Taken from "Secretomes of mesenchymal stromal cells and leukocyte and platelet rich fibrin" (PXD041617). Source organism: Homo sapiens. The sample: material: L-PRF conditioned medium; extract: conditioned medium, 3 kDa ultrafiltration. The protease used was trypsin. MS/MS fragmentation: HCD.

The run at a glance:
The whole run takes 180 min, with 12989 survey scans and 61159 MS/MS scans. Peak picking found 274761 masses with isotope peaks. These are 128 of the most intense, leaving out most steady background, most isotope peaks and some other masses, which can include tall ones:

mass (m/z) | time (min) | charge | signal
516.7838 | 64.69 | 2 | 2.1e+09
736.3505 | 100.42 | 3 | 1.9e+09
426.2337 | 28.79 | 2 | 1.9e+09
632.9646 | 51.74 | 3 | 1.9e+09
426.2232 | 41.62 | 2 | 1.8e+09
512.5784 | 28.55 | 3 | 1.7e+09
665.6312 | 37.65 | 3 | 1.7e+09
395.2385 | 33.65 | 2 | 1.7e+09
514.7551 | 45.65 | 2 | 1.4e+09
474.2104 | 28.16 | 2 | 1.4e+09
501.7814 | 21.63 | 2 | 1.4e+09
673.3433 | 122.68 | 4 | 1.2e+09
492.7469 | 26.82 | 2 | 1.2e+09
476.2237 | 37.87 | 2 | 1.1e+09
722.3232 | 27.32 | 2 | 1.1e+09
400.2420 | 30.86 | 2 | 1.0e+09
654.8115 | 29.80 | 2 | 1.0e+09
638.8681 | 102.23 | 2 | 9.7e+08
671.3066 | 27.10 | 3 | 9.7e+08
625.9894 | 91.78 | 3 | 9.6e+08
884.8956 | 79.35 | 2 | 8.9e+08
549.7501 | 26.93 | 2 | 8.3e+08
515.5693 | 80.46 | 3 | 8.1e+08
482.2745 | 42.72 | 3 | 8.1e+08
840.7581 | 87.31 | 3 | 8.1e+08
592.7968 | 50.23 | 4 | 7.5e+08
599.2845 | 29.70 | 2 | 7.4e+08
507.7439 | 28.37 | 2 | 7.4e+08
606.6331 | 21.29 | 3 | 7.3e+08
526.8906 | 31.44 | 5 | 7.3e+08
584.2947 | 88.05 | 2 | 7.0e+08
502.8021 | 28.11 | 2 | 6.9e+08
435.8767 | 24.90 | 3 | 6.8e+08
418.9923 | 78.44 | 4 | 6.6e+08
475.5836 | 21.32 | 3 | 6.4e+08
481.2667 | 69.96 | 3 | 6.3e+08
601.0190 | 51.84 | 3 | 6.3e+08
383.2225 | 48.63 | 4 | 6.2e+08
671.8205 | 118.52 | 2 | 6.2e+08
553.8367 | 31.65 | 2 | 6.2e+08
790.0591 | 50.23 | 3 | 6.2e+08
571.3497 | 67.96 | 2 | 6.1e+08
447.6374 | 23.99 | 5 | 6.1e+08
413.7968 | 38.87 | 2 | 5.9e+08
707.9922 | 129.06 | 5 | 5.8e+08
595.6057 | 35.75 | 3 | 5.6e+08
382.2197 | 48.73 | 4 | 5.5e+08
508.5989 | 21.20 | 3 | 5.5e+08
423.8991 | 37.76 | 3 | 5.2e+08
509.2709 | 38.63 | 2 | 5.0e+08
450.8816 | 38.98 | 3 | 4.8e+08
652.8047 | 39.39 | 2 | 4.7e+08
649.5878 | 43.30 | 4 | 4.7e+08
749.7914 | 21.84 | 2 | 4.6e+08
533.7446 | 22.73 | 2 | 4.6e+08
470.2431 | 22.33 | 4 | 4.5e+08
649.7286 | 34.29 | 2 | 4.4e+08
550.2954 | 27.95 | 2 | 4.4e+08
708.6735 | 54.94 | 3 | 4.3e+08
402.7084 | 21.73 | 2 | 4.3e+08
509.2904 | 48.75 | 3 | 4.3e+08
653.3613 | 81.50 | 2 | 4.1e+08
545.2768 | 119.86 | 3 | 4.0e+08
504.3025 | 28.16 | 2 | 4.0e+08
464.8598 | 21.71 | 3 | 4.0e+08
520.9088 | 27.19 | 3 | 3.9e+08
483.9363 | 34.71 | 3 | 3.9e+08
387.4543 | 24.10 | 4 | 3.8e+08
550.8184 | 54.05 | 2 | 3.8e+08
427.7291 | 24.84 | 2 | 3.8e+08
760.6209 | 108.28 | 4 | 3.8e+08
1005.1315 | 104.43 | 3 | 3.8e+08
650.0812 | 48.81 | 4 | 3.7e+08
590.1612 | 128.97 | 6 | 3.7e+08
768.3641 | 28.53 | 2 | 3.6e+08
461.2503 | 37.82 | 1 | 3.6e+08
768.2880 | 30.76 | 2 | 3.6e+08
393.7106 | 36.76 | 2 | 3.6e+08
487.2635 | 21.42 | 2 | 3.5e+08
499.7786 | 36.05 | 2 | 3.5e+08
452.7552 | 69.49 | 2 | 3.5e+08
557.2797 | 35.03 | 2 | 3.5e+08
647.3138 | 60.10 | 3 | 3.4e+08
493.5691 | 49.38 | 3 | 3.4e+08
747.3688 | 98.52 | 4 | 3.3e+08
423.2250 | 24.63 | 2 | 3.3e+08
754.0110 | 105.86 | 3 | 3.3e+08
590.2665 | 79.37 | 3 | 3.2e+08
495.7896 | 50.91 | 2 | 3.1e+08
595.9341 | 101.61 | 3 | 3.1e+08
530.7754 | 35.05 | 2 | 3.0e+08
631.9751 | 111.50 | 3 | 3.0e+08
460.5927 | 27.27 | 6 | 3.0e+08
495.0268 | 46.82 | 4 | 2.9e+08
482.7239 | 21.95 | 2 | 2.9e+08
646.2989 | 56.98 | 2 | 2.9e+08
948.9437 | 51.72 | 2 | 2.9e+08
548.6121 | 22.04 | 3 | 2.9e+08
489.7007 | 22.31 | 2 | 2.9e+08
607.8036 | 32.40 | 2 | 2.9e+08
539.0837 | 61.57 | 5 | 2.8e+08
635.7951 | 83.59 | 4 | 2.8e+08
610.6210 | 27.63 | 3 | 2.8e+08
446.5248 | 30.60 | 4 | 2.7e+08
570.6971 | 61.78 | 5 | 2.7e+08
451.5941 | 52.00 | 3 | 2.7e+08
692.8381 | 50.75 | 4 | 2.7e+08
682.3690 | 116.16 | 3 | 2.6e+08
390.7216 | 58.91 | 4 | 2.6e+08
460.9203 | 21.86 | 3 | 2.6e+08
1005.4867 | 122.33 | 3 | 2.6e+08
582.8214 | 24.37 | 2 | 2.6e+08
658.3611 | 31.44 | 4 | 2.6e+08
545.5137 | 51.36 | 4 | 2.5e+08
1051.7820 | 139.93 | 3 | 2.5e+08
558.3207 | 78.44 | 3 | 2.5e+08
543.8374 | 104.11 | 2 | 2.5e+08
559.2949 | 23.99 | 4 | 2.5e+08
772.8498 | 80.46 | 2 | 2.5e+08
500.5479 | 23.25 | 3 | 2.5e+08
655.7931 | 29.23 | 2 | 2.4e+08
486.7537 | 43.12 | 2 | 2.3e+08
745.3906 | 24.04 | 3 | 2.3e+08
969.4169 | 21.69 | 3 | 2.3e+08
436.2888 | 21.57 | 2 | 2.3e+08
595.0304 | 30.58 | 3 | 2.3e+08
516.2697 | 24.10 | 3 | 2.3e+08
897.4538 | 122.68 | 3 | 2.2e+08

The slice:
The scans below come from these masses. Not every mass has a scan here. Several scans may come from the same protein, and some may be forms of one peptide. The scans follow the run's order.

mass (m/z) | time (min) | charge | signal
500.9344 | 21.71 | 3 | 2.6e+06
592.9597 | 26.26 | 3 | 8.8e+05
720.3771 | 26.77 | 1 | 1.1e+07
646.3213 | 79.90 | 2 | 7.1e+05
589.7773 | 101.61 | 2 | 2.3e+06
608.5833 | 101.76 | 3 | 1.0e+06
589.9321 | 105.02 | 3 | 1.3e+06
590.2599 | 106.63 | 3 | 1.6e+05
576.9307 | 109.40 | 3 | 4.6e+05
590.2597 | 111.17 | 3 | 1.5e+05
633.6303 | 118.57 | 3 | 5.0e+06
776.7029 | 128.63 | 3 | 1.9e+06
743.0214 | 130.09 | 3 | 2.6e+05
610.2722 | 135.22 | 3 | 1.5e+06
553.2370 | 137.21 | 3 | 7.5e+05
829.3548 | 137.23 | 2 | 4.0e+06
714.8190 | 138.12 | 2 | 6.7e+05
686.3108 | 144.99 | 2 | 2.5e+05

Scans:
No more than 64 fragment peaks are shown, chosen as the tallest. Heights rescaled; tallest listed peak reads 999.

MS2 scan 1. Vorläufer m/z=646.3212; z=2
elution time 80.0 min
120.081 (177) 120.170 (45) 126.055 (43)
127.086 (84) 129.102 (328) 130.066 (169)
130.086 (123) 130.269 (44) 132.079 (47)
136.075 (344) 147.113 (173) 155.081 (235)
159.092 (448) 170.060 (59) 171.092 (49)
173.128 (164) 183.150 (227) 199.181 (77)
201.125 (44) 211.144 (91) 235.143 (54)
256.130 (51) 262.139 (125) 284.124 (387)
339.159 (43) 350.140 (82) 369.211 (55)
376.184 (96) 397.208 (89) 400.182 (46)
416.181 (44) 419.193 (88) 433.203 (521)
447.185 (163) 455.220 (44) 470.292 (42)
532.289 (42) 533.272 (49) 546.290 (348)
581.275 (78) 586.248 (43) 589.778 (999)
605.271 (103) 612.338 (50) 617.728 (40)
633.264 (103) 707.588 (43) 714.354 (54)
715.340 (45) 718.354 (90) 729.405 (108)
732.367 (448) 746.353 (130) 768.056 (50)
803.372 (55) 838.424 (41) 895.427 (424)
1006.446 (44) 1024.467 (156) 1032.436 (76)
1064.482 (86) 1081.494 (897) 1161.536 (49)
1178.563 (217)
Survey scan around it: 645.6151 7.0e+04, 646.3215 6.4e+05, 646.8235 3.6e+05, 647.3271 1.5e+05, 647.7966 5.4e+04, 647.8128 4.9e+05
Candidates, best first: {"LPGEYWLGNDK": 0.99}
Fragment annotation: 147.11 (y1 +K), 262.14 (y2 +D), 376.18 (y3 +N), 433.20 (y4 +G), 546.29 (y5 +L), 732.37 (y6 +W), 895.43 (y7 +Y), 1024.47 (y8 +E), 1081.49 (y9 +G), 1178.56 (y10 +P), 589.78 (y10^2), 211.14 (b2 +LP), 397.21 (b4 +GE), 746.35 (b6 +YW), 129.10 (y1-18), 130.09 (y1-17), 416.18 (y4-17), 714.35 (y6-18), 715.34 (y6-17), 1064.48 (y9-17), 1161.54 (y10-17), 183.15 (a2), 369.21 (a4), 718.35 (a6), 127.09 (internal PG-28), 155.08 (internal PG), 284.12 (internal PGE), 400.18 (internal LGND), 447.19 (internal PGEY), 633.26 (internal PGEYW), 136.08 (immonium Y), 159.09 (immonium W)

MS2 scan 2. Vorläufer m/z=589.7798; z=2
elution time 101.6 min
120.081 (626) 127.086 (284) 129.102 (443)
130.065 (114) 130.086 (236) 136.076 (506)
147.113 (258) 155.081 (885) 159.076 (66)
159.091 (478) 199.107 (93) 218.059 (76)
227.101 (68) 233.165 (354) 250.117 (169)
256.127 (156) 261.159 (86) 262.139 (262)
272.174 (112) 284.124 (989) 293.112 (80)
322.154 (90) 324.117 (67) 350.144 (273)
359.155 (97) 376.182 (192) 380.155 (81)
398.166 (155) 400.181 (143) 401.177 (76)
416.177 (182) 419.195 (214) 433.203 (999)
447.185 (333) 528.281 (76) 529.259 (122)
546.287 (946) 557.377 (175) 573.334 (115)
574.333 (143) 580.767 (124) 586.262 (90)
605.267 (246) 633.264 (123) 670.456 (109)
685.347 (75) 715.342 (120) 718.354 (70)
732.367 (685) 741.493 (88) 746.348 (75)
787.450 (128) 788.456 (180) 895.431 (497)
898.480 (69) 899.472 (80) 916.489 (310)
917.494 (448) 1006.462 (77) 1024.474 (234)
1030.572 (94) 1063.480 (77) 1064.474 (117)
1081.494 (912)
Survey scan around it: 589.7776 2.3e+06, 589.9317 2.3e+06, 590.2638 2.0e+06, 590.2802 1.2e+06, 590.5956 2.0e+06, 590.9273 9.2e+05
Compared with scan 1, this peptide measures about 113.08 Da lighter. Recurring here: scan 1's y2, y3, y4, y5, y6, y7, y8 and y9. Moved by the same mass: that scan's b4 to 284.12 (b3 here), b6 to 633.26 (b5 here).
Candidates, best first: {"PGEYWLGNDK": 0.99}
Fragment annotation: 147.11 (y1 +K), 262.14 (y2 +D), 376.18 (y3 +N), 433.20 (y4 +G), 546.29 (y5 +L), 732.37 (y6 +W), 895.43 (y7 +Y), 1024.47 (y8 +E), 1081.49 (y9 +G), 155.08 (b2 +PG), 284.12 (b3 +E), 447.19 (b4 +Y), 633.26 (b5 +W), 746.35 (b6 +L), 129.10 (y1-18), 130.09 (y1-17), 359.16 (y3-17), 416.18 (y4-17), 528.28 (y5-18), 529.26 (y5-17), 715.34 (y6-17), 1006.46 (y8-18), 1063.48 (y9-18), 1064.47 (y9-17), 127.09 (a2), 256.13 (a3), 419.20 (a4), 605.27 (a5), 718.35 (a6), 580.77 (precursor-18^2), 293.11 (internal EY), 400.18 (internal LGND), 136.08 (immonium Y), 159.09 (immonium W)

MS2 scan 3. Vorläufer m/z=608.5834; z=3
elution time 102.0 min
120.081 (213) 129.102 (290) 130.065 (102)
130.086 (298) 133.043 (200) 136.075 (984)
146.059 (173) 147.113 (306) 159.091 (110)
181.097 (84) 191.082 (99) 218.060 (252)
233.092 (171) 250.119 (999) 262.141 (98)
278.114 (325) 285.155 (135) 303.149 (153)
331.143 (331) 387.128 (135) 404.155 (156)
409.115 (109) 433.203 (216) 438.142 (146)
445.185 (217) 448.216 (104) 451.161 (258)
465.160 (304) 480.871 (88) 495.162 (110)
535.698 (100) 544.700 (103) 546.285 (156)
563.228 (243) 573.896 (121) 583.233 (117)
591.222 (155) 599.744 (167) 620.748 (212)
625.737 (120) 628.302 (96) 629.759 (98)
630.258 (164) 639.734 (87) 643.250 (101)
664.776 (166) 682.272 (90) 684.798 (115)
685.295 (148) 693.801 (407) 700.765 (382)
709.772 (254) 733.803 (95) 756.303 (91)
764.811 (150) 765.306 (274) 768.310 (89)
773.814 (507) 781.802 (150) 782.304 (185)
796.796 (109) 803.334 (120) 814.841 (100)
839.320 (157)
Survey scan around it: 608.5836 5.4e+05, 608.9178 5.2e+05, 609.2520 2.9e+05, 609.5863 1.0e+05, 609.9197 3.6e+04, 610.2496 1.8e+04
Against scan 1, the neutral mass is about 532.10 Da heavier. Shared peaks include scan 1's y1, y2, y4 and y5.
Candidates, best first: {"NYC[Carbamidomethyl]GLPGEYWLGNDK with a calcium ion in place of two protons (+37.947 Da); the site is not settled": 0.90}
Fragment annotation: 147.11 (y1 +K), 262.14 (y2 +D), 433.20 (y4 +GN), 546.29 (y5 +L), 448.22 (y7^2 +YW), 693.80 (y12^2), 773.81 (y13^2 +C[Carbamidomethyl]), 278.11 (b2 +NY), 438.14 (b3 +C[Carbamidomethyl]), 495.16 (b4 +G), 129.10 (y1-18), 130.09 (y1-17), 599.74 (y10-18^2), 684.80 (y12-18^2), 685.30 (y12-17^2), 764.81 (y13-18^2), 765.31 (y13-17^2), 591.22 (b5-17), 250.12 (a2), 218.06 (internal C[Carbamidomethyl]G), 285.16 (internal LGN), 331.14 (internal C[Carbamidomethyl]GL), 133.04 (immonium C(cam)), 136.08 (immonium Y), 159.09 (immonium W)

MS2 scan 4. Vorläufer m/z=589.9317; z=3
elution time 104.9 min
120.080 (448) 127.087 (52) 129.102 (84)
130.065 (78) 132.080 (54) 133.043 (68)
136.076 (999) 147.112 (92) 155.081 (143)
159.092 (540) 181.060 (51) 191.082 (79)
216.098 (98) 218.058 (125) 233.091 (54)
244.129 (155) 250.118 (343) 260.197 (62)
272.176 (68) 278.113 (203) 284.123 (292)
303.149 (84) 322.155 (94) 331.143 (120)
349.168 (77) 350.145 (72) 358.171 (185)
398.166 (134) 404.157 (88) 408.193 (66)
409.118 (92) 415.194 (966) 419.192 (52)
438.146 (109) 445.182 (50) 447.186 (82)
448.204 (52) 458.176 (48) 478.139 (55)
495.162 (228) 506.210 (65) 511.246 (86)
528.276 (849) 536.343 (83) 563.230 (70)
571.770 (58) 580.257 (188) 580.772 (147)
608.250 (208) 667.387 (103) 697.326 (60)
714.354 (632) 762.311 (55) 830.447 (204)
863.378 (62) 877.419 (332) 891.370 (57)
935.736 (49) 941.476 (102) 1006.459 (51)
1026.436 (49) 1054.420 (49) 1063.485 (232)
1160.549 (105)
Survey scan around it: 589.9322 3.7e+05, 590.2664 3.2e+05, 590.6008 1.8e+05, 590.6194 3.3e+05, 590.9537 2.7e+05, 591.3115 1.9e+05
Against scan 3, this peptide measures about 55.96 Da lighter. Shared peaks include that scan's b2, b3, b4 and y1.
Candidates, best first: {"NYC[Carbamidomethyl]GLPGEYWLGND[Dehydrated]K": 0.90}
Fragment annotation: 147.11 (y1 +K), 244.13 (y2 +D[Dehydrated]), 358.17 (y3 +N), 415.19 (y4 +G), 528.28 (y5 +L), 714.35 (y6 +W), 877.42 (y7 +Y), 1006.46 (y8 +E), 1063.49 (y9 +G), 1160.55 (y10 +P), 580.77 (y10^2), 278.11 (b2 +NY), 438.15 (b3 +C[Carbamidomethyl]), 495.16 (b4 +G), 608.25 (b5 +L), 891.37 (b8 +PGE), 1054.42 (b9 +Y), 129.10 (y1-18), 398.17 (y4-17), 511.25 (y5-17), 697.33 (y6-17), 349.17 (y6-17^2), 571.77 (y10-18^2), 478.14 (b4-17), 250.12 (a2), 580.26 (a5), 1026.44 (a9), 127.09 (internal PG-28), 155.08 (internal PG), 218.06 (internal C[Carbamidomethyl]G), 284.12 (internal PGE), 331.14 (internal C[Carbamidomethyl]GL), 447.19 (internal PGEY), 133.04 (immonium C(cam)), 136.08 (immonium Y), 159.09 (immonium W)

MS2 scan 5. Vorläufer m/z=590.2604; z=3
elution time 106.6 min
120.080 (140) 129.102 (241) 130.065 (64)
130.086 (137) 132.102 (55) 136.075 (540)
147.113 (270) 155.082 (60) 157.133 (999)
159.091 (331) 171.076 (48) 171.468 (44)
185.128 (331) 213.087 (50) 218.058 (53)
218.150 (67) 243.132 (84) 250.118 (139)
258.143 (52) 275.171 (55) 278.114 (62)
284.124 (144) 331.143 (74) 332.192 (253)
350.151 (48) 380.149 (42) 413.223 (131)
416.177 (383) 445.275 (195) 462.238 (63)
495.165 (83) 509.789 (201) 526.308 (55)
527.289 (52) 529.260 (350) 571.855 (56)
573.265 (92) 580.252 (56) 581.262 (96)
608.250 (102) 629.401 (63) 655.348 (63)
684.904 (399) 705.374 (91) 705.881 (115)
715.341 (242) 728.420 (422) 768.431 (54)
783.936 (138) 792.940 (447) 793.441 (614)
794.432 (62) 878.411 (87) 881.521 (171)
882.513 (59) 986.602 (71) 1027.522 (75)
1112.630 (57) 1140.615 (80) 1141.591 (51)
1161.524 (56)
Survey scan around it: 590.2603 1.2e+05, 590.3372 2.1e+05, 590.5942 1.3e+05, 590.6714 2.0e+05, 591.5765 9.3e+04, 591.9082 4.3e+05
Against scan 4, this peptide measures about 0.99 Da heavier. Shared peaks include scan 4's b2, b4, b5 and y1. Shifted by that mass: scan 4's y4 to 416.18, y5 to 529.26, y6 to 715.34, y7 to 878.41, y10 to 1161.52.
Candidates, best first: {"NYC[Carbamidomethyl]GLPGEYWLGN[Ammonia-loss]DK": 0.70, "none of these": 0.30}
Fragment annotation: 147.11 (y1 +K), 416.18 (y4 +GN[Ammonia-loss]D), 529.26 (y5 +L), 715.34 (y6 +W), 878.41 (y7 +Y), 1161.52 (y10 +PGE), 581.26 (y10^2), 278.11 (b2 +NY), 495.17 (b4 +C[Carbamidomethyl]G), 608.25 (b5 +L), 129.10 (y1-18), 130.09 (y1-17), 171.08 (y3-18^2), 250.12 (a2), 580.25 (a5), 284.12 (internal PGE), 331.14 (internal C[Carbamidomethyl]GL), 136.08 (immonium Y), 159.09 (immonium W)

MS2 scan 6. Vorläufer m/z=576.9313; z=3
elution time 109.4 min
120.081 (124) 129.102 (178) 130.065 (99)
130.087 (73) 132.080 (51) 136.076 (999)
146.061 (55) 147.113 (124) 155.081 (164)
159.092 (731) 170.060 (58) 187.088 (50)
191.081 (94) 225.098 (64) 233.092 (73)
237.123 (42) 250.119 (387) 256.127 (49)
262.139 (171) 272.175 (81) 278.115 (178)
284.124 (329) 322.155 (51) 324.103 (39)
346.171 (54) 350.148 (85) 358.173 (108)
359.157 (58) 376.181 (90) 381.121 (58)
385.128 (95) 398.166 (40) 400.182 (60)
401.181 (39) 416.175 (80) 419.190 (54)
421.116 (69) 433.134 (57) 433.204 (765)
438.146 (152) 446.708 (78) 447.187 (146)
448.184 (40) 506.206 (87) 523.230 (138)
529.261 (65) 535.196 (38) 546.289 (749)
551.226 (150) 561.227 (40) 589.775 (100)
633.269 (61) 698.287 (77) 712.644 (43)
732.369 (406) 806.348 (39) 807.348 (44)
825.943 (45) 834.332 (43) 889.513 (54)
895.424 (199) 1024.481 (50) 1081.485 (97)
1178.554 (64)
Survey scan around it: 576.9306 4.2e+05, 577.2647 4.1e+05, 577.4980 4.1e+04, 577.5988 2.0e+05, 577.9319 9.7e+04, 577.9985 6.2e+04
Compared with scan 4, this peptide measures about 39.00 Da lighter. The peaks in common include that scan's b2 and y1. Shifted by that mass: that scan's y9 to 1024.48 (y8 here).
Candidates, best first: {"NYCGLPGEYWLGNDK": 0.90}
Fragment annotation: 147.11 (y1 +K), 262.14 (y2 +D), 376.18 (y3 +N), 433.20 (y4 +G), 546.29 (y5 +L), 732.37 (y6 +W), 895.42 (y7 +Y), 1024.48 (y8 +E), 1081.49 (y9 +G), 1178.55 (y10 +P), 589.78 (y10^2), 278.12 (b2 +NY), 381.12 (b3 +C), 438.15 (b4 +G), 551.23 (b5 +L), 834.33 (b8 +PGE), 129.10 (y1-18), 130.09 (y1-17), 358.17 (y3-18), 359.16 (y3-17), 416.18 (y4-17), 529.26 (y5-17), 421.12 (b4-17), 250.12 (a2), 523.23 (a5), 806.35 (a8), 155.08 (internal PG), 284.12 (internal PGE), 322.16 (internal YW-28), 324.10 (internal YCG), 350.15 (internal YW), 400.18 (internal LGND), 447.19 (internal PGEY), 633.27 (internal PGEYW), 136.08 (immonium Y), 159.09 (immonium W)

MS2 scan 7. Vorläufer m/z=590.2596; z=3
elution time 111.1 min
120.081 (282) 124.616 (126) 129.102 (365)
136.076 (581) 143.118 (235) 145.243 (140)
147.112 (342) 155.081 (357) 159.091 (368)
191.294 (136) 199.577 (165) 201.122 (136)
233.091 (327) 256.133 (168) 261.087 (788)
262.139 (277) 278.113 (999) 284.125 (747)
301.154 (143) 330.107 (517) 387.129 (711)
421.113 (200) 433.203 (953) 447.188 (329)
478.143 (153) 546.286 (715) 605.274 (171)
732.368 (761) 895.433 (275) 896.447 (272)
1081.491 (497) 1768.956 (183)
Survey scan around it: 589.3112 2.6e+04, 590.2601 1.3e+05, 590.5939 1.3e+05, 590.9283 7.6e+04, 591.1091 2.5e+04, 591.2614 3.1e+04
Relative to scan 6, the neutral mass is about 39.98 Da heavier. Recurring here: scan 6's y1, y2, y4, y5, y6, y7 and y9. Moved by the same mass: that scan's b3 to 421.11, b4 to 478.14.
Candidates, best first: {"N[Ammonia-loss]YC[Carbamidomethyl]GLPGEYWLGNDK": 0.70, "none of these": 0.30}
Fragment annotation: 147.11 (y1 +K), 262.14 (y2 +D), 433.20 (y4 +GN), 546.29 (y5 +L), 732.37 (y6 +W), 895.43 (y7 +Y), 1081.49 (y9 +GE), 261.09 (b2 +N[Ammonia-loss]Y), 421.11 (b3 +C[Carbamidomethyl]), 478.14 (b4 +G), 129.10 (y1-18), 233.09 (a2), 155.08 (internal PG), 284.13 (internal PGE), 447.19 (internal PGEY), 136.08 (immonium Y), 159.09 (immonium W)

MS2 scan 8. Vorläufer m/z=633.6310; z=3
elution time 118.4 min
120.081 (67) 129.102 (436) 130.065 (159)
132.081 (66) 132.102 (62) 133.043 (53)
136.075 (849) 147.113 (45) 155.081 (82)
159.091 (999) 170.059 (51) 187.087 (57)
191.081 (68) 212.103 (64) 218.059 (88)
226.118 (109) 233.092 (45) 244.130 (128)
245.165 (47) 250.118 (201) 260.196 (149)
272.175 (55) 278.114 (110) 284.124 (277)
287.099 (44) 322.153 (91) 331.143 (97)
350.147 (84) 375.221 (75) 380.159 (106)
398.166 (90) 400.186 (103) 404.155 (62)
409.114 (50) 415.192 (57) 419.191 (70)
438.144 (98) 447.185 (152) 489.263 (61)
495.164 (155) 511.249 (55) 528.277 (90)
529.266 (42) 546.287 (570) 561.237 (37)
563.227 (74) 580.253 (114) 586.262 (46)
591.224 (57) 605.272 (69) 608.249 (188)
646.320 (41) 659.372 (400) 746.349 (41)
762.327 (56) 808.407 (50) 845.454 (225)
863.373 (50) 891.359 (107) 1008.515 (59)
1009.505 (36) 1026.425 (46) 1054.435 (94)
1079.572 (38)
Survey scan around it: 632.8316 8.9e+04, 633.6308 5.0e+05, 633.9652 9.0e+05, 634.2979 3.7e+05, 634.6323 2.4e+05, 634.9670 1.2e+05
Compared with scan 6, the neutral mass is about 170.10 Da heavier. The peaks in common include scan 6's b2. Moved by the same mass: scan 6's b4 to 608.25 (b5 here), y3 to 546.29 (y5 here).
Candidates, best first: {"NYC[Carbamidomethyl]GLPGEYWLGNDKI": 0.99}
Fragment annotation: 132.10 (y1 +I), 260.20 (y2 +K), 375.22 (y3 +D), 489.26 (y4 +N), 546.29 (y5 +G), 659.37 (y6 +L), 845.45 (y7 +W), 1008.52 (y8 +Y), 646.32 (y11^2 +PGE), 278.11 (b2 +NY), 438.14 (b3 +C[Carbamidomethyl]), 495.16 (b4 +G), 608.25 (b5 +L), 762.33 (b7 +PG), 891.36 (b8 +E), 1054.44 (b9 +Y), 528.28 (y5-18), 529.27 (y5-17), 591.22 (b5-17), 250.12 (a2), 580.25 (a5), 863.37 (a8), 155.08 (internal PG), 218.06 (internal C[Carbamidomethyl]G), 244.13 (internal DK), 284.12 (internal PGE), 287.10 (internal GND), 322.15 (internal YW-28), 331.14 (internal C[Carbamidomethyl]GL), 350.15 (internal YW), 415.19 (internal GNDK), 447.19 (internal PGEY), 746.35 (internal PGEYWL), 133.04 (immonium C(cam)), 136.08 (immonium Y), 159.09 (immonium W)

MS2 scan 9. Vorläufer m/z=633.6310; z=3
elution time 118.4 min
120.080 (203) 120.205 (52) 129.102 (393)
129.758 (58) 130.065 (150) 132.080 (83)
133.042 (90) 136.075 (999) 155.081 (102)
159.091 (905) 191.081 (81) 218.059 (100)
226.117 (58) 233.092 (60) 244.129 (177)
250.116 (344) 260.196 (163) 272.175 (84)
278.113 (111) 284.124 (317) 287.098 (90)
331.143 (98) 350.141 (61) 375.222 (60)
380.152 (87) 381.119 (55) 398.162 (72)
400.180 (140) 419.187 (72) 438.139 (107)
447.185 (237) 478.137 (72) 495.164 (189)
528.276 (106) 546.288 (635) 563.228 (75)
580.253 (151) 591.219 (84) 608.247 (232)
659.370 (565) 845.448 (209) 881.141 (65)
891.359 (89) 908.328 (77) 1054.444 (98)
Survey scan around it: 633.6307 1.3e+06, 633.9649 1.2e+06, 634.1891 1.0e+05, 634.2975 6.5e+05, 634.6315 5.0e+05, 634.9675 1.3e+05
Same precursor as scan 8 and at about the same time. Recurring here: scan 8's b4, b5, b8, y2, y3, y5, y6 and y7.
Candidates, best first: {"NYC[Carbamidomethyl]GLPGEYWLGNDKI": 0.99}
Fragment annotation: 260.20 (y2 +KI), 375.22 (y3 +D), 546.29 (y5 +GN), 659.37 (y6 +L), 845.45 (y7 +W), 278.11 (b2 +NY), 438.14 (b3 +C[Carbamidomethyl]), 495.16 (b4 +G), 608.25 (b5 +L), 891.36 (b8 +PGE), 528.28 (y5-18), 478.14 (b4-17), 591.22 (b5-17), 250.12 (a2), 580.25 (a5), 155.08 (internal PG), 218.06 (internal C[Carbamidomethyl]G), 244.13 (internal DK), 284.12 (internal PGE), 287.10 (internal GND), 331.14 (internal C[Carbamidomethyl]GL), 381.12 (internal YC[Carbamidomethyl]G), 400.18 (internal LGND), 447.19 (internal PGEY), 133.04 (immonium C(cam)), 136.08 (immonium Y), 159.09 (immonium W)

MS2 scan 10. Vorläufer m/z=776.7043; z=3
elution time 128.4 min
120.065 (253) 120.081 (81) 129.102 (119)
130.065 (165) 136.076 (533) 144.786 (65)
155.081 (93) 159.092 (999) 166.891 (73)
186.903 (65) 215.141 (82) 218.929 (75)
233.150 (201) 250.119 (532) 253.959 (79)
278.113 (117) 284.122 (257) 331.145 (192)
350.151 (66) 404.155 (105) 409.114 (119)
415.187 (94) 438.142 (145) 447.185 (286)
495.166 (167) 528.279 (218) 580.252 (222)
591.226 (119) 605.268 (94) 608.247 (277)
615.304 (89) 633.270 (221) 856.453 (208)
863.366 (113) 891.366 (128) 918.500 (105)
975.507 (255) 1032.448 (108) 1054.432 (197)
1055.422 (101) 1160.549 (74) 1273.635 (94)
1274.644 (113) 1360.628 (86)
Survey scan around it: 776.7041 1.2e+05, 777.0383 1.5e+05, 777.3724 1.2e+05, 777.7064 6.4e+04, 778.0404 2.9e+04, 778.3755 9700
Compared with scan 8, the neutral mass is about 429.22 Da heavier. Shared peaks include scan 8's b2, b3, b4, b5, b8 and b9. Moved by the same mass: that scan's y4 to 918.50 (y8 here), y5 to 975.51 (y9 here).
Candidates, best first: {"NYC[Carbamidomethyl]GLPGEYWLGNDKISQLT": 0.99}
Fragment annotation: 120.07 (y1 +T), 233.15 (y2 +L), 918.50 (y8), 975.51 (y9 +G), 278.11 (b2 +NY), 438.14 (b3 +C[Carbamidomethyl]), 495.17 (b4 +G), 608.25 (b5 +L), 891.37 (b8 +PGE), 1054.43 (b9 +Y), 215.14 (y2-18), 591.23 (b5-17), 250.12 (a2), 580.25 (a5), 863.37 (a8), 155.08 (internal PG), 284.12 (internal PGE), 331.15 (internal C[Carbamidomethyl]GL), 350.15 (internal YW), 447.19 (internal PGEY), 633.27 (internal PGEYW), 136.08 (immonium Y), 159.09 (immonium W)

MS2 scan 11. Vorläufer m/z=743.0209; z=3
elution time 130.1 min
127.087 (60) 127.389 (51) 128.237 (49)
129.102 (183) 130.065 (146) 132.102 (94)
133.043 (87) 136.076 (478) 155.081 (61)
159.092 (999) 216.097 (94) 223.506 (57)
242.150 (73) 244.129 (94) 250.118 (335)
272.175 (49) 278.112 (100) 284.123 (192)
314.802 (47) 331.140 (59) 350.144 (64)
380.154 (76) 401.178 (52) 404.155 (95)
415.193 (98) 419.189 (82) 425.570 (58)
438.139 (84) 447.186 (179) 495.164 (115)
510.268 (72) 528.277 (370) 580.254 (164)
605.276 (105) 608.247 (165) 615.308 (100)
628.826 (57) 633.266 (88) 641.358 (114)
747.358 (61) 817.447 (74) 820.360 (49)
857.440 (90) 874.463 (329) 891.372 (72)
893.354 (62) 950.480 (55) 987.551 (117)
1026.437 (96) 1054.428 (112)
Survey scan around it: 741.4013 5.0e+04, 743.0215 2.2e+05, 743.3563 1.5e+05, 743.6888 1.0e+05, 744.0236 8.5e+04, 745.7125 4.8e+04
Against scan 10, the neutral mass is about 101.05 Da lighter. Recurring here: scan 10's b2, b3, b4, b5, b8 and b9. Moved by the same mass: scan 10's y2 to 132.10 (y1 here), y8 to 817.45 (y7 here), y9 to 874.46 (y8 here).
Candidates, best first: {"NYC[Carbamidomethyl]GLPGEYWLGNDKISQL": 0.99}
Fragment annotation: 132.10 (y1 +L), 817.45 (y7), 874.46 (y8 +G), 987.55 (y9 +L), 278.11 (b2 +NY), 438.14 (b3 +C[Carbamidomethyl]), 495.16 (b4 +G), 608.25 (b5 +L), 891.37 (b8 +PGE), 1054.43 (b9 +Y), 242.15 (y2-18), 857.44 (y8-17), 250.12 (a2), 580.25 (a5), 1026.44 (a9), 127.09 (internal PG-28), 155.08 (internal PG), 216.10 (internal SQ), 244.13 (internal DK), 284.12 (internal PGE), 331.14 (internal C[Carbamidomethyl]GL), 415.19 (internal GNDK), 447.19 (internal PGEY), 633.27 (internal PGEYW), 133.04 (immonium C(cam)), 136.08 (immonium Y), 159.09 (immonium W)

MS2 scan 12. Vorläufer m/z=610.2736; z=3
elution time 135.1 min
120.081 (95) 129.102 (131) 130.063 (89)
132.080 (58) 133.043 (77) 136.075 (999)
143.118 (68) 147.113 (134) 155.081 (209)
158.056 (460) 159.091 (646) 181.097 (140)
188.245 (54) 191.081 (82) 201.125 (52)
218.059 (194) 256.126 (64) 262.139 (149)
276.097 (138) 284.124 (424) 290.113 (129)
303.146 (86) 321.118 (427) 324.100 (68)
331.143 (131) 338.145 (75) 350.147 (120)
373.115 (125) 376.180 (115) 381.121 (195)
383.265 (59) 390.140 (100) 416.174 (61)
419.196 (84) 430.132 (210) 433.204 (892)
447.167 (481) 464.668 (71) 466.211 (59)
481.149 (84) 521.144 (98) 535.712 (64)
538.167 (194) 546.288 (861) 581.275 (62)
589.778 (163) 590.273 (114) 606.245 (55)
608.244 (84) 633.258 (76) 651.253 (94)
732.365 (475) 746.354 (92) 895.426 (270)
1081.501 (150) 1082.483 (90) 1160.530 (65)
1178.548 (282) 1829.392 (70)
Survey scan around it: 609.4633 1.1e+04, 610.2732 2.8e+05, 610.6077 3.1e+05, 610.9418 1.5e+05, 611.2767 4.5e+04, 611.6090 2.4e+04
Against scan 6, this peptide measures about 100.03 Da heavier. The peaks in common include that scan's y3, y4, y5, y6, y7, y9, y10 and y10^2. Moved by the same mass: scan 6's b3 to 481.15, b4 to 538.17, b5 to 651.25.
Candidates, best first: {"[Carbamyl]-NYC[Carbamidomethyl]GLPGEYWLGNDK": 0.90}
Fragment annotation: 147.11 (y1 +K), 262.14 (y2 +D), 376.18 (y3 +N), 433.20 (y4 +G), 546.29 (y5 +L), 732.37 (y6 +W), 895.43 (y7 +Y), 1081.50 (y9 +GE), 1178.55 (y10 +P), 589.78 (y10^2), 158.06 (b1 +[Carbamyl]-N), 321.12 (b2 +Y), 481.15 (b3 +C[Carbamidomethyl]), 538.17 (b4 +G), 651.25 (b5 +L), 129.10 (y1-18), 416.17 (y4-17), 1160.53 (y10-18), 521.14 (b4-17), 130.06 (a1), 155.08 (internal PG), 218.06 (internal C[Carbamidomethyl]G), 284.12 (internal PGE), 324.10 (internal YC[Carbamidomethyl]), 331.14 (internal C[Carbamidomethyl]GL), 350.15 (internal YW), 381.12 (internal YC[Carbamidomethyl]G), 746.35 (internal PGEYWL), 133.04 (immonium C(cam)), 136.08 (immonium Y), 159.09 (immonium W)

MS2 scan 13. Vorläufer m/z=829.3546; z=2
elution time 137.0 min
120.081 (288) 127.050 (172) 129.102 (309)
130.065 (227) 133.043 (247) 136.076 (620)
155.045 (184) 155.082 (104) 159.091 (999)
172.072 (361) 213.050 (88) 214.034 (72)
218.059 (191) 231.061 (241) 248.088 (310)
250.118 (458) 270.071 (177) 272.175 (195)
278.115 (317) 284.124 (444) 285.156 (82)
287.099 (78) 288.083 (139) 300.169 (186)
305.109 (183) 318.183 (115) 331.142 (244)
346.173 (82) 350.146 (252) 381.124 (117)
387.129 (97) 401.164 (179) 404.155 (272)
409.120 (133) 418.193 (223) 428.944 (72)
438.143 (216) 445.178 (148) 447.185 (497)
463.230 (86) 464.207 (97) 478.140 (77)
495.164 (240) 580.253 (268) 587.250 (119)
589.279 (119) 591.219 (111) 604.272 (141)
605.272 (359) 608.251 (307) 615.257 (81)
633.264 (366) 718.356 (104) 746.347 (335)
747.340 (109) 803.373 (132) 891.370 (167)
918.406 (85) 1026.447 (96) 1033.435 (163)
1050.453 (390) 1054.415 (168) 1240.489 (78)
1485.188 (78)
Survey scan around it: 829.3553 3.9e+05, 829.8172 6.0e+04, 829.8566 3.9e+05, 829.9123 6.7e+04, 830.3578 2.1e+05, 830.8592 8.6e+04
Compared with scan 8, this peptide measures about 241.18 Da lighter. Recurring here: scan 8's b2, b3, b4, b5, b8 and b9. Shifted by that mass: that scan's y4 to 248.09 (y2 here), y5 to 305.11 (y3 here), y6 to 418.19 (y4 here), y7 to 604.27 (y5 here).
Candidates, best first: {"NYC[Carbamidomethyl]GLPGEYWLGND": 0.99}
Fragment annotation: 248.09 (y2 +ND), 305.11 (y3 +G), 418.19 (y4 +L), 604.27 (y5 +W), 1050.45 (y9), 278.12 (b2 +NY), 438.14 (b3 +C[Carbamidomethyl]), 495.16 (b4 +G), 608.25 (b5 +L), 891.37 (b8 +PGE), 1054.42 (b9 +Y), 231.06 (y2-17), 287.10 (y3-18), 288.08 (y3-17), 401.16 (y4-17), 587.25 (y5-17), 1033.44 (y9-17), 478.14 (b4-17), 591.22 (b5-17), 250.12 (a2), 580.25 (a5), 155.08 (internal PG), 172.07 (internal GN), 218.06 (internal C[Carbamidomethyl]G), 272.18 (internal WL-28), 284.12 (internal PGE), 285.16 (internal LGN), 300.17 (internal WL), 331.14 (internal C[Carbamidomethyl]GL), 381.12 (internal YC[Carbamidomethyl]G), 447.19 (internal PGEY), 633.26 (internal PGEYW), 746.35 (internal PGEYWL), 133.04 (immonium C(cam)), 136.08 (immonium Y), 159.09 (immonium W)

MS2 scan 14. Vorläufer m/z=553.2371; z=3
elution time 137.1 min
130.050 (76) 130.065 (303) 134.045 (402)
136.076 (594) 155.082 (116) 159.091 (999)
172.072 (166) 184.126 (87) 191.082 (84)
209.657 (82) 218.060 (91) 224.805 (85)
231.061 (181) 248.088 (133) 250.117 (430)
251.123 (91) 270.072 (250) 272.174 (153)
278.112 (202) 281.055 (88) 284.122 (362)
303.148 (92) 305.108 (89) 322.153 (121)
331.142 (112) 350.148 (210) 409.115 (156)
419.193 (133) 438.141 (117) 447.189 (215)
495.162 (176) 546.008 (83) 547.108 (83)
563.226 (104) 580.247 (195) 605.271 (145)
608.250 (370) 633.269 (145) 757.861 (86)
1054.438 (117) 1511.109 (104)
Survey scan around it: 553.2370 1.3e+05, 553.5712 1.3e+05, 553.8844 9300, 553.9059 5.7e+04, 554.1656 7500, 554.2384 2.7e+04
The same neutral mass as scan 13, in a different charge state and at about the same time. Recurring here: that scan's b2, b3, b4, b5, b9, y2 and y3.
Candidates, best first: {"NYC[Carbamidomethyl]GLPGEYWLGND": 0.99}
Fragment annotation: 134.05 (y1 +D), 248.09 (y2 +N), 305.11 (y3 +G), 278.11 (b2 +NY), 438.14 (b3 +C[Carbamidomethyl]), 495.16 (b4 +G), 608.25 (b5 +L), 1054.44 (b9), 231.06 (y2-17), 250.12 (a2), 155.08 (internal PG), 172.07 (internal GN), 218.06 (internal C[Carbamidomethyl]G), 284.12 (internal PGE), 322.15 (internal YW-28), 331.14 (internal C[Carbamidomethyl]GL), 350.15 (internal YW), 447.19 (internal PGEY), 633.27 (internal PGEYW), 136.08 (immonium Y), 159.09 (immonium W)

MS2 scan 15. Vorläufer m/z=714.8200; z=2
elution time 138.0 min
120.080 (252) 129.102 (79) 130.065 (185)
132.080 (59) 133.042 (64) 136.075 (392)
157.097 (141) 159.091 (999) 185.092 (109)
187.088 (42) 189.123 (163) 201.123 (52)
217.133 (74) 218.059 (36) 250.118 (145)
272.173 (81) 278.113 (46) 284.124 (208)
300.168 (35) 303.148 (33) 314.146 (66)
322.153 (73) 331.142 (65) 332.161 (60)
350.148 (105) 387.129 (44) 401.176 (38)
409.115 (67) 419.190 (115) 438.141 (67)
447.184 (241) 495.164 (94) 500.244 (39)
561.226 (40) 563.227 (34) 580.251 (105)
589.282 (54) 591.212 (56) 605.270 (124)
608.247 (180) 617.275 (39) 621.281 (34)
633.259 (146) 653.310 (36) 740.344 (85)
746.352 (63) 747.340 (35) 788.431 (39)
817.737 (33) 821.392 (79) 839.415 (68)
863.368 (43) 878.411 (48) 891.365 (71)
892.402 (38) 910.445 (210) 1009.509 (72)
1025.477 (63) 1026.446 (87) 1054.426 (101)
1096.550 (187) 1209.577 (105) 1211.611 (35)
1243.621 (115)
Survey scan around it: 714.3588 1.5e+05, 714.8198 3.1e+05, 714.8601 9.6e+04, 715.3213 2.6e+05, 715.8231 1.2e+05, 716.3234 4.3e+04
Relative to scan 14, this peptide measures about 229.06 Da lighter. The peaks in common include scan 14's b2, b3, b4, b5 and b9.
Candidates, best first: {"NYC[Carbamidomethyl]GLPGEYWLG": 0.85, "none of these": 0.15}
Fragment annotation: 189.12 (y2 +LG), 278.11 (b2 +NY), 438.14 (b3 +C[Carbamidomethyl]), 495.16 (b4 +G), 608.25 (b5 +L), 891.37 (b8 +PGE), 1054.43 (b9 +Y), 250.12 (a2), 580.25 (a5), 863.37 (a8), 284.12 (internal PGE), 331.14 (internal C[Carbamidomethyl]GL), 447.18 (internal PGEY), 746.35 (internal PGEYWL), 133.04 (immonium C(cam)), 136.08 (immonium Y), 159.09 (immonium W)

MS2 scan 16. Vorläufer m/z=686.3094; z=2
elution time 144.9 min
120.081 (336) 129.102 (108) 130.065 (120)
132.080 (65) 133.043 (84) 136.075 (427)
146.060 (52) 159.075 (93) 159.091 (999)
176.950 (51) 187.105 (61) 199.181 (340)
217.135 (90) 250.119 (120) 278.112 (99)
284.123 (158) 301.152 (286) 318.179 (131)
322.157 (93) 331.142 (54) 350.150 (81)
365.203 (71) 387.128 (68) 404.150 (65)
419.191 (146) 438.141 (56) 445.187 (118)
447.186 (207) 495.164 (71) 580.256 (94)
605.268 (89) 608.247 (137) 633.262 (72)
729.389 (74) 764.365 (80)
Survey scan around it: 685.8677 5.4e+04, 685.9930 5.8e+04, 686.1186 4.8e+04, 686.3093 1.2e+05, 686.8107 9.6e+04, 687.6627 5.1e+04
Relative to scan 15, the neutral mass is about 57.02 Da lighter. Recurring here: scan 15's b2, b3, b4 and b5.
Candidates, best first: {"NYC[Carbamidomethyl]GLPGEYWL": 0.70, "none of these": 0.30}
Fragment annotation: 318.18 (y2 +WL), 764.37 (y6), 278.11 (b2 +NY), 438.14 (b3 +C[Carbamidomethyl]), 495.16 (b4 +G), 608.25 (b5 +L), 250.12 (a2), 284.12 (internal PGE), 331.14 (internal C[Carbamidomethyl]GL), 350.15 (internal YW), 447.19 (internal PGEY), 633.26 (internal PGEYW), 133.04 (immonium C(cam)), 136.08 (immonium Y), 159.09 (immonium W)

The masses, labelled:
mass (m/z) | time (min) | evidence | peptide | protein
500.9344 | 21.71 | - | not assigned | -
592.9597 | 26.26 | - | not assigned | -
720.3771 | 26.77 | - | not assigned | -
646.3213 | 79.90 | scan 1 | LPGEYWLGNDK | FGB
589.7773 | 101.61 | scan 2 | PGEYWLGNDK | FGB
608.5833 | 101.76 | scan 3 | NYC[Carbamidomethyl]GLPGEYWLGNDK plus a calcium ion in place of two protons (+37.947 Da), site not determined | FGB
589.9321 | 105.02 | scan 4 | NYC[Carbamidomethyl]GLPGEYWLGND[Dehydrated]K | FGB
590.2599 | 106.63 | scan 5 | NYC[Carbamidomethyl]GLPGEYWLGN[Ammonia-loss]DK (uncertain) | FGB, if the peptide is right
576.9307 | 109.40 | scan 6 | NYCGLPGEYWLGNDK | FGB
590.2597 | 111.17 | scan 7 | N[Ammonia-loss]YC[Carbamidomethyl]GLPGEYWLGNDK (uncertain) | FGB, if the peptide is right
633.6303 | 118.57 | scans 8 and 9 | NYC[Carbamidomethyl]GLPGEYWLGNDKI | FGB
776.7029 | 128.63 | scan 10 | NYC[Carbamidomethyl]GLPGEYWLGNDKISQLT | FGB
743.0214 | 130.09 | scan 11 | NYC[Carbamidomethyl]GLPGEYWLGNDKISQL | FGB
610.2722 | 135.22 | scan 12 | [Carbamyl]-NYC[Carbamidomethyl]GLPGEYWLGNDK | FGB
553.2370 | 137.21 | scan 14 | NYC[Carbamidomethyl]GLPGEYWLGND | FGB
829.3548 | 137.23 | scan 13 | NYC[Carbamidomethyl]GLPGEYWLGND | FGB
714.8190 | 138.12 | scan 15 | NYC[Carbamidomethyl]GLPGEYWLG | FGB
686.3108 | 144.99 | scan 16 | NYC[Carbamidomethyl]GLPGEYWL (uncertain) | FGB, if the peptide is right

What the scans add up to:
- Scans 1, 2, 3, 4, 6, 8, 9, 10, 11, 12, 13, 14 and 15: 8 peptides of Fibrinogen beta chain (FGB, P02675). These scans cover residues 314-333 of its 491 residues. Scans 5, 7 and 16 may belong here too.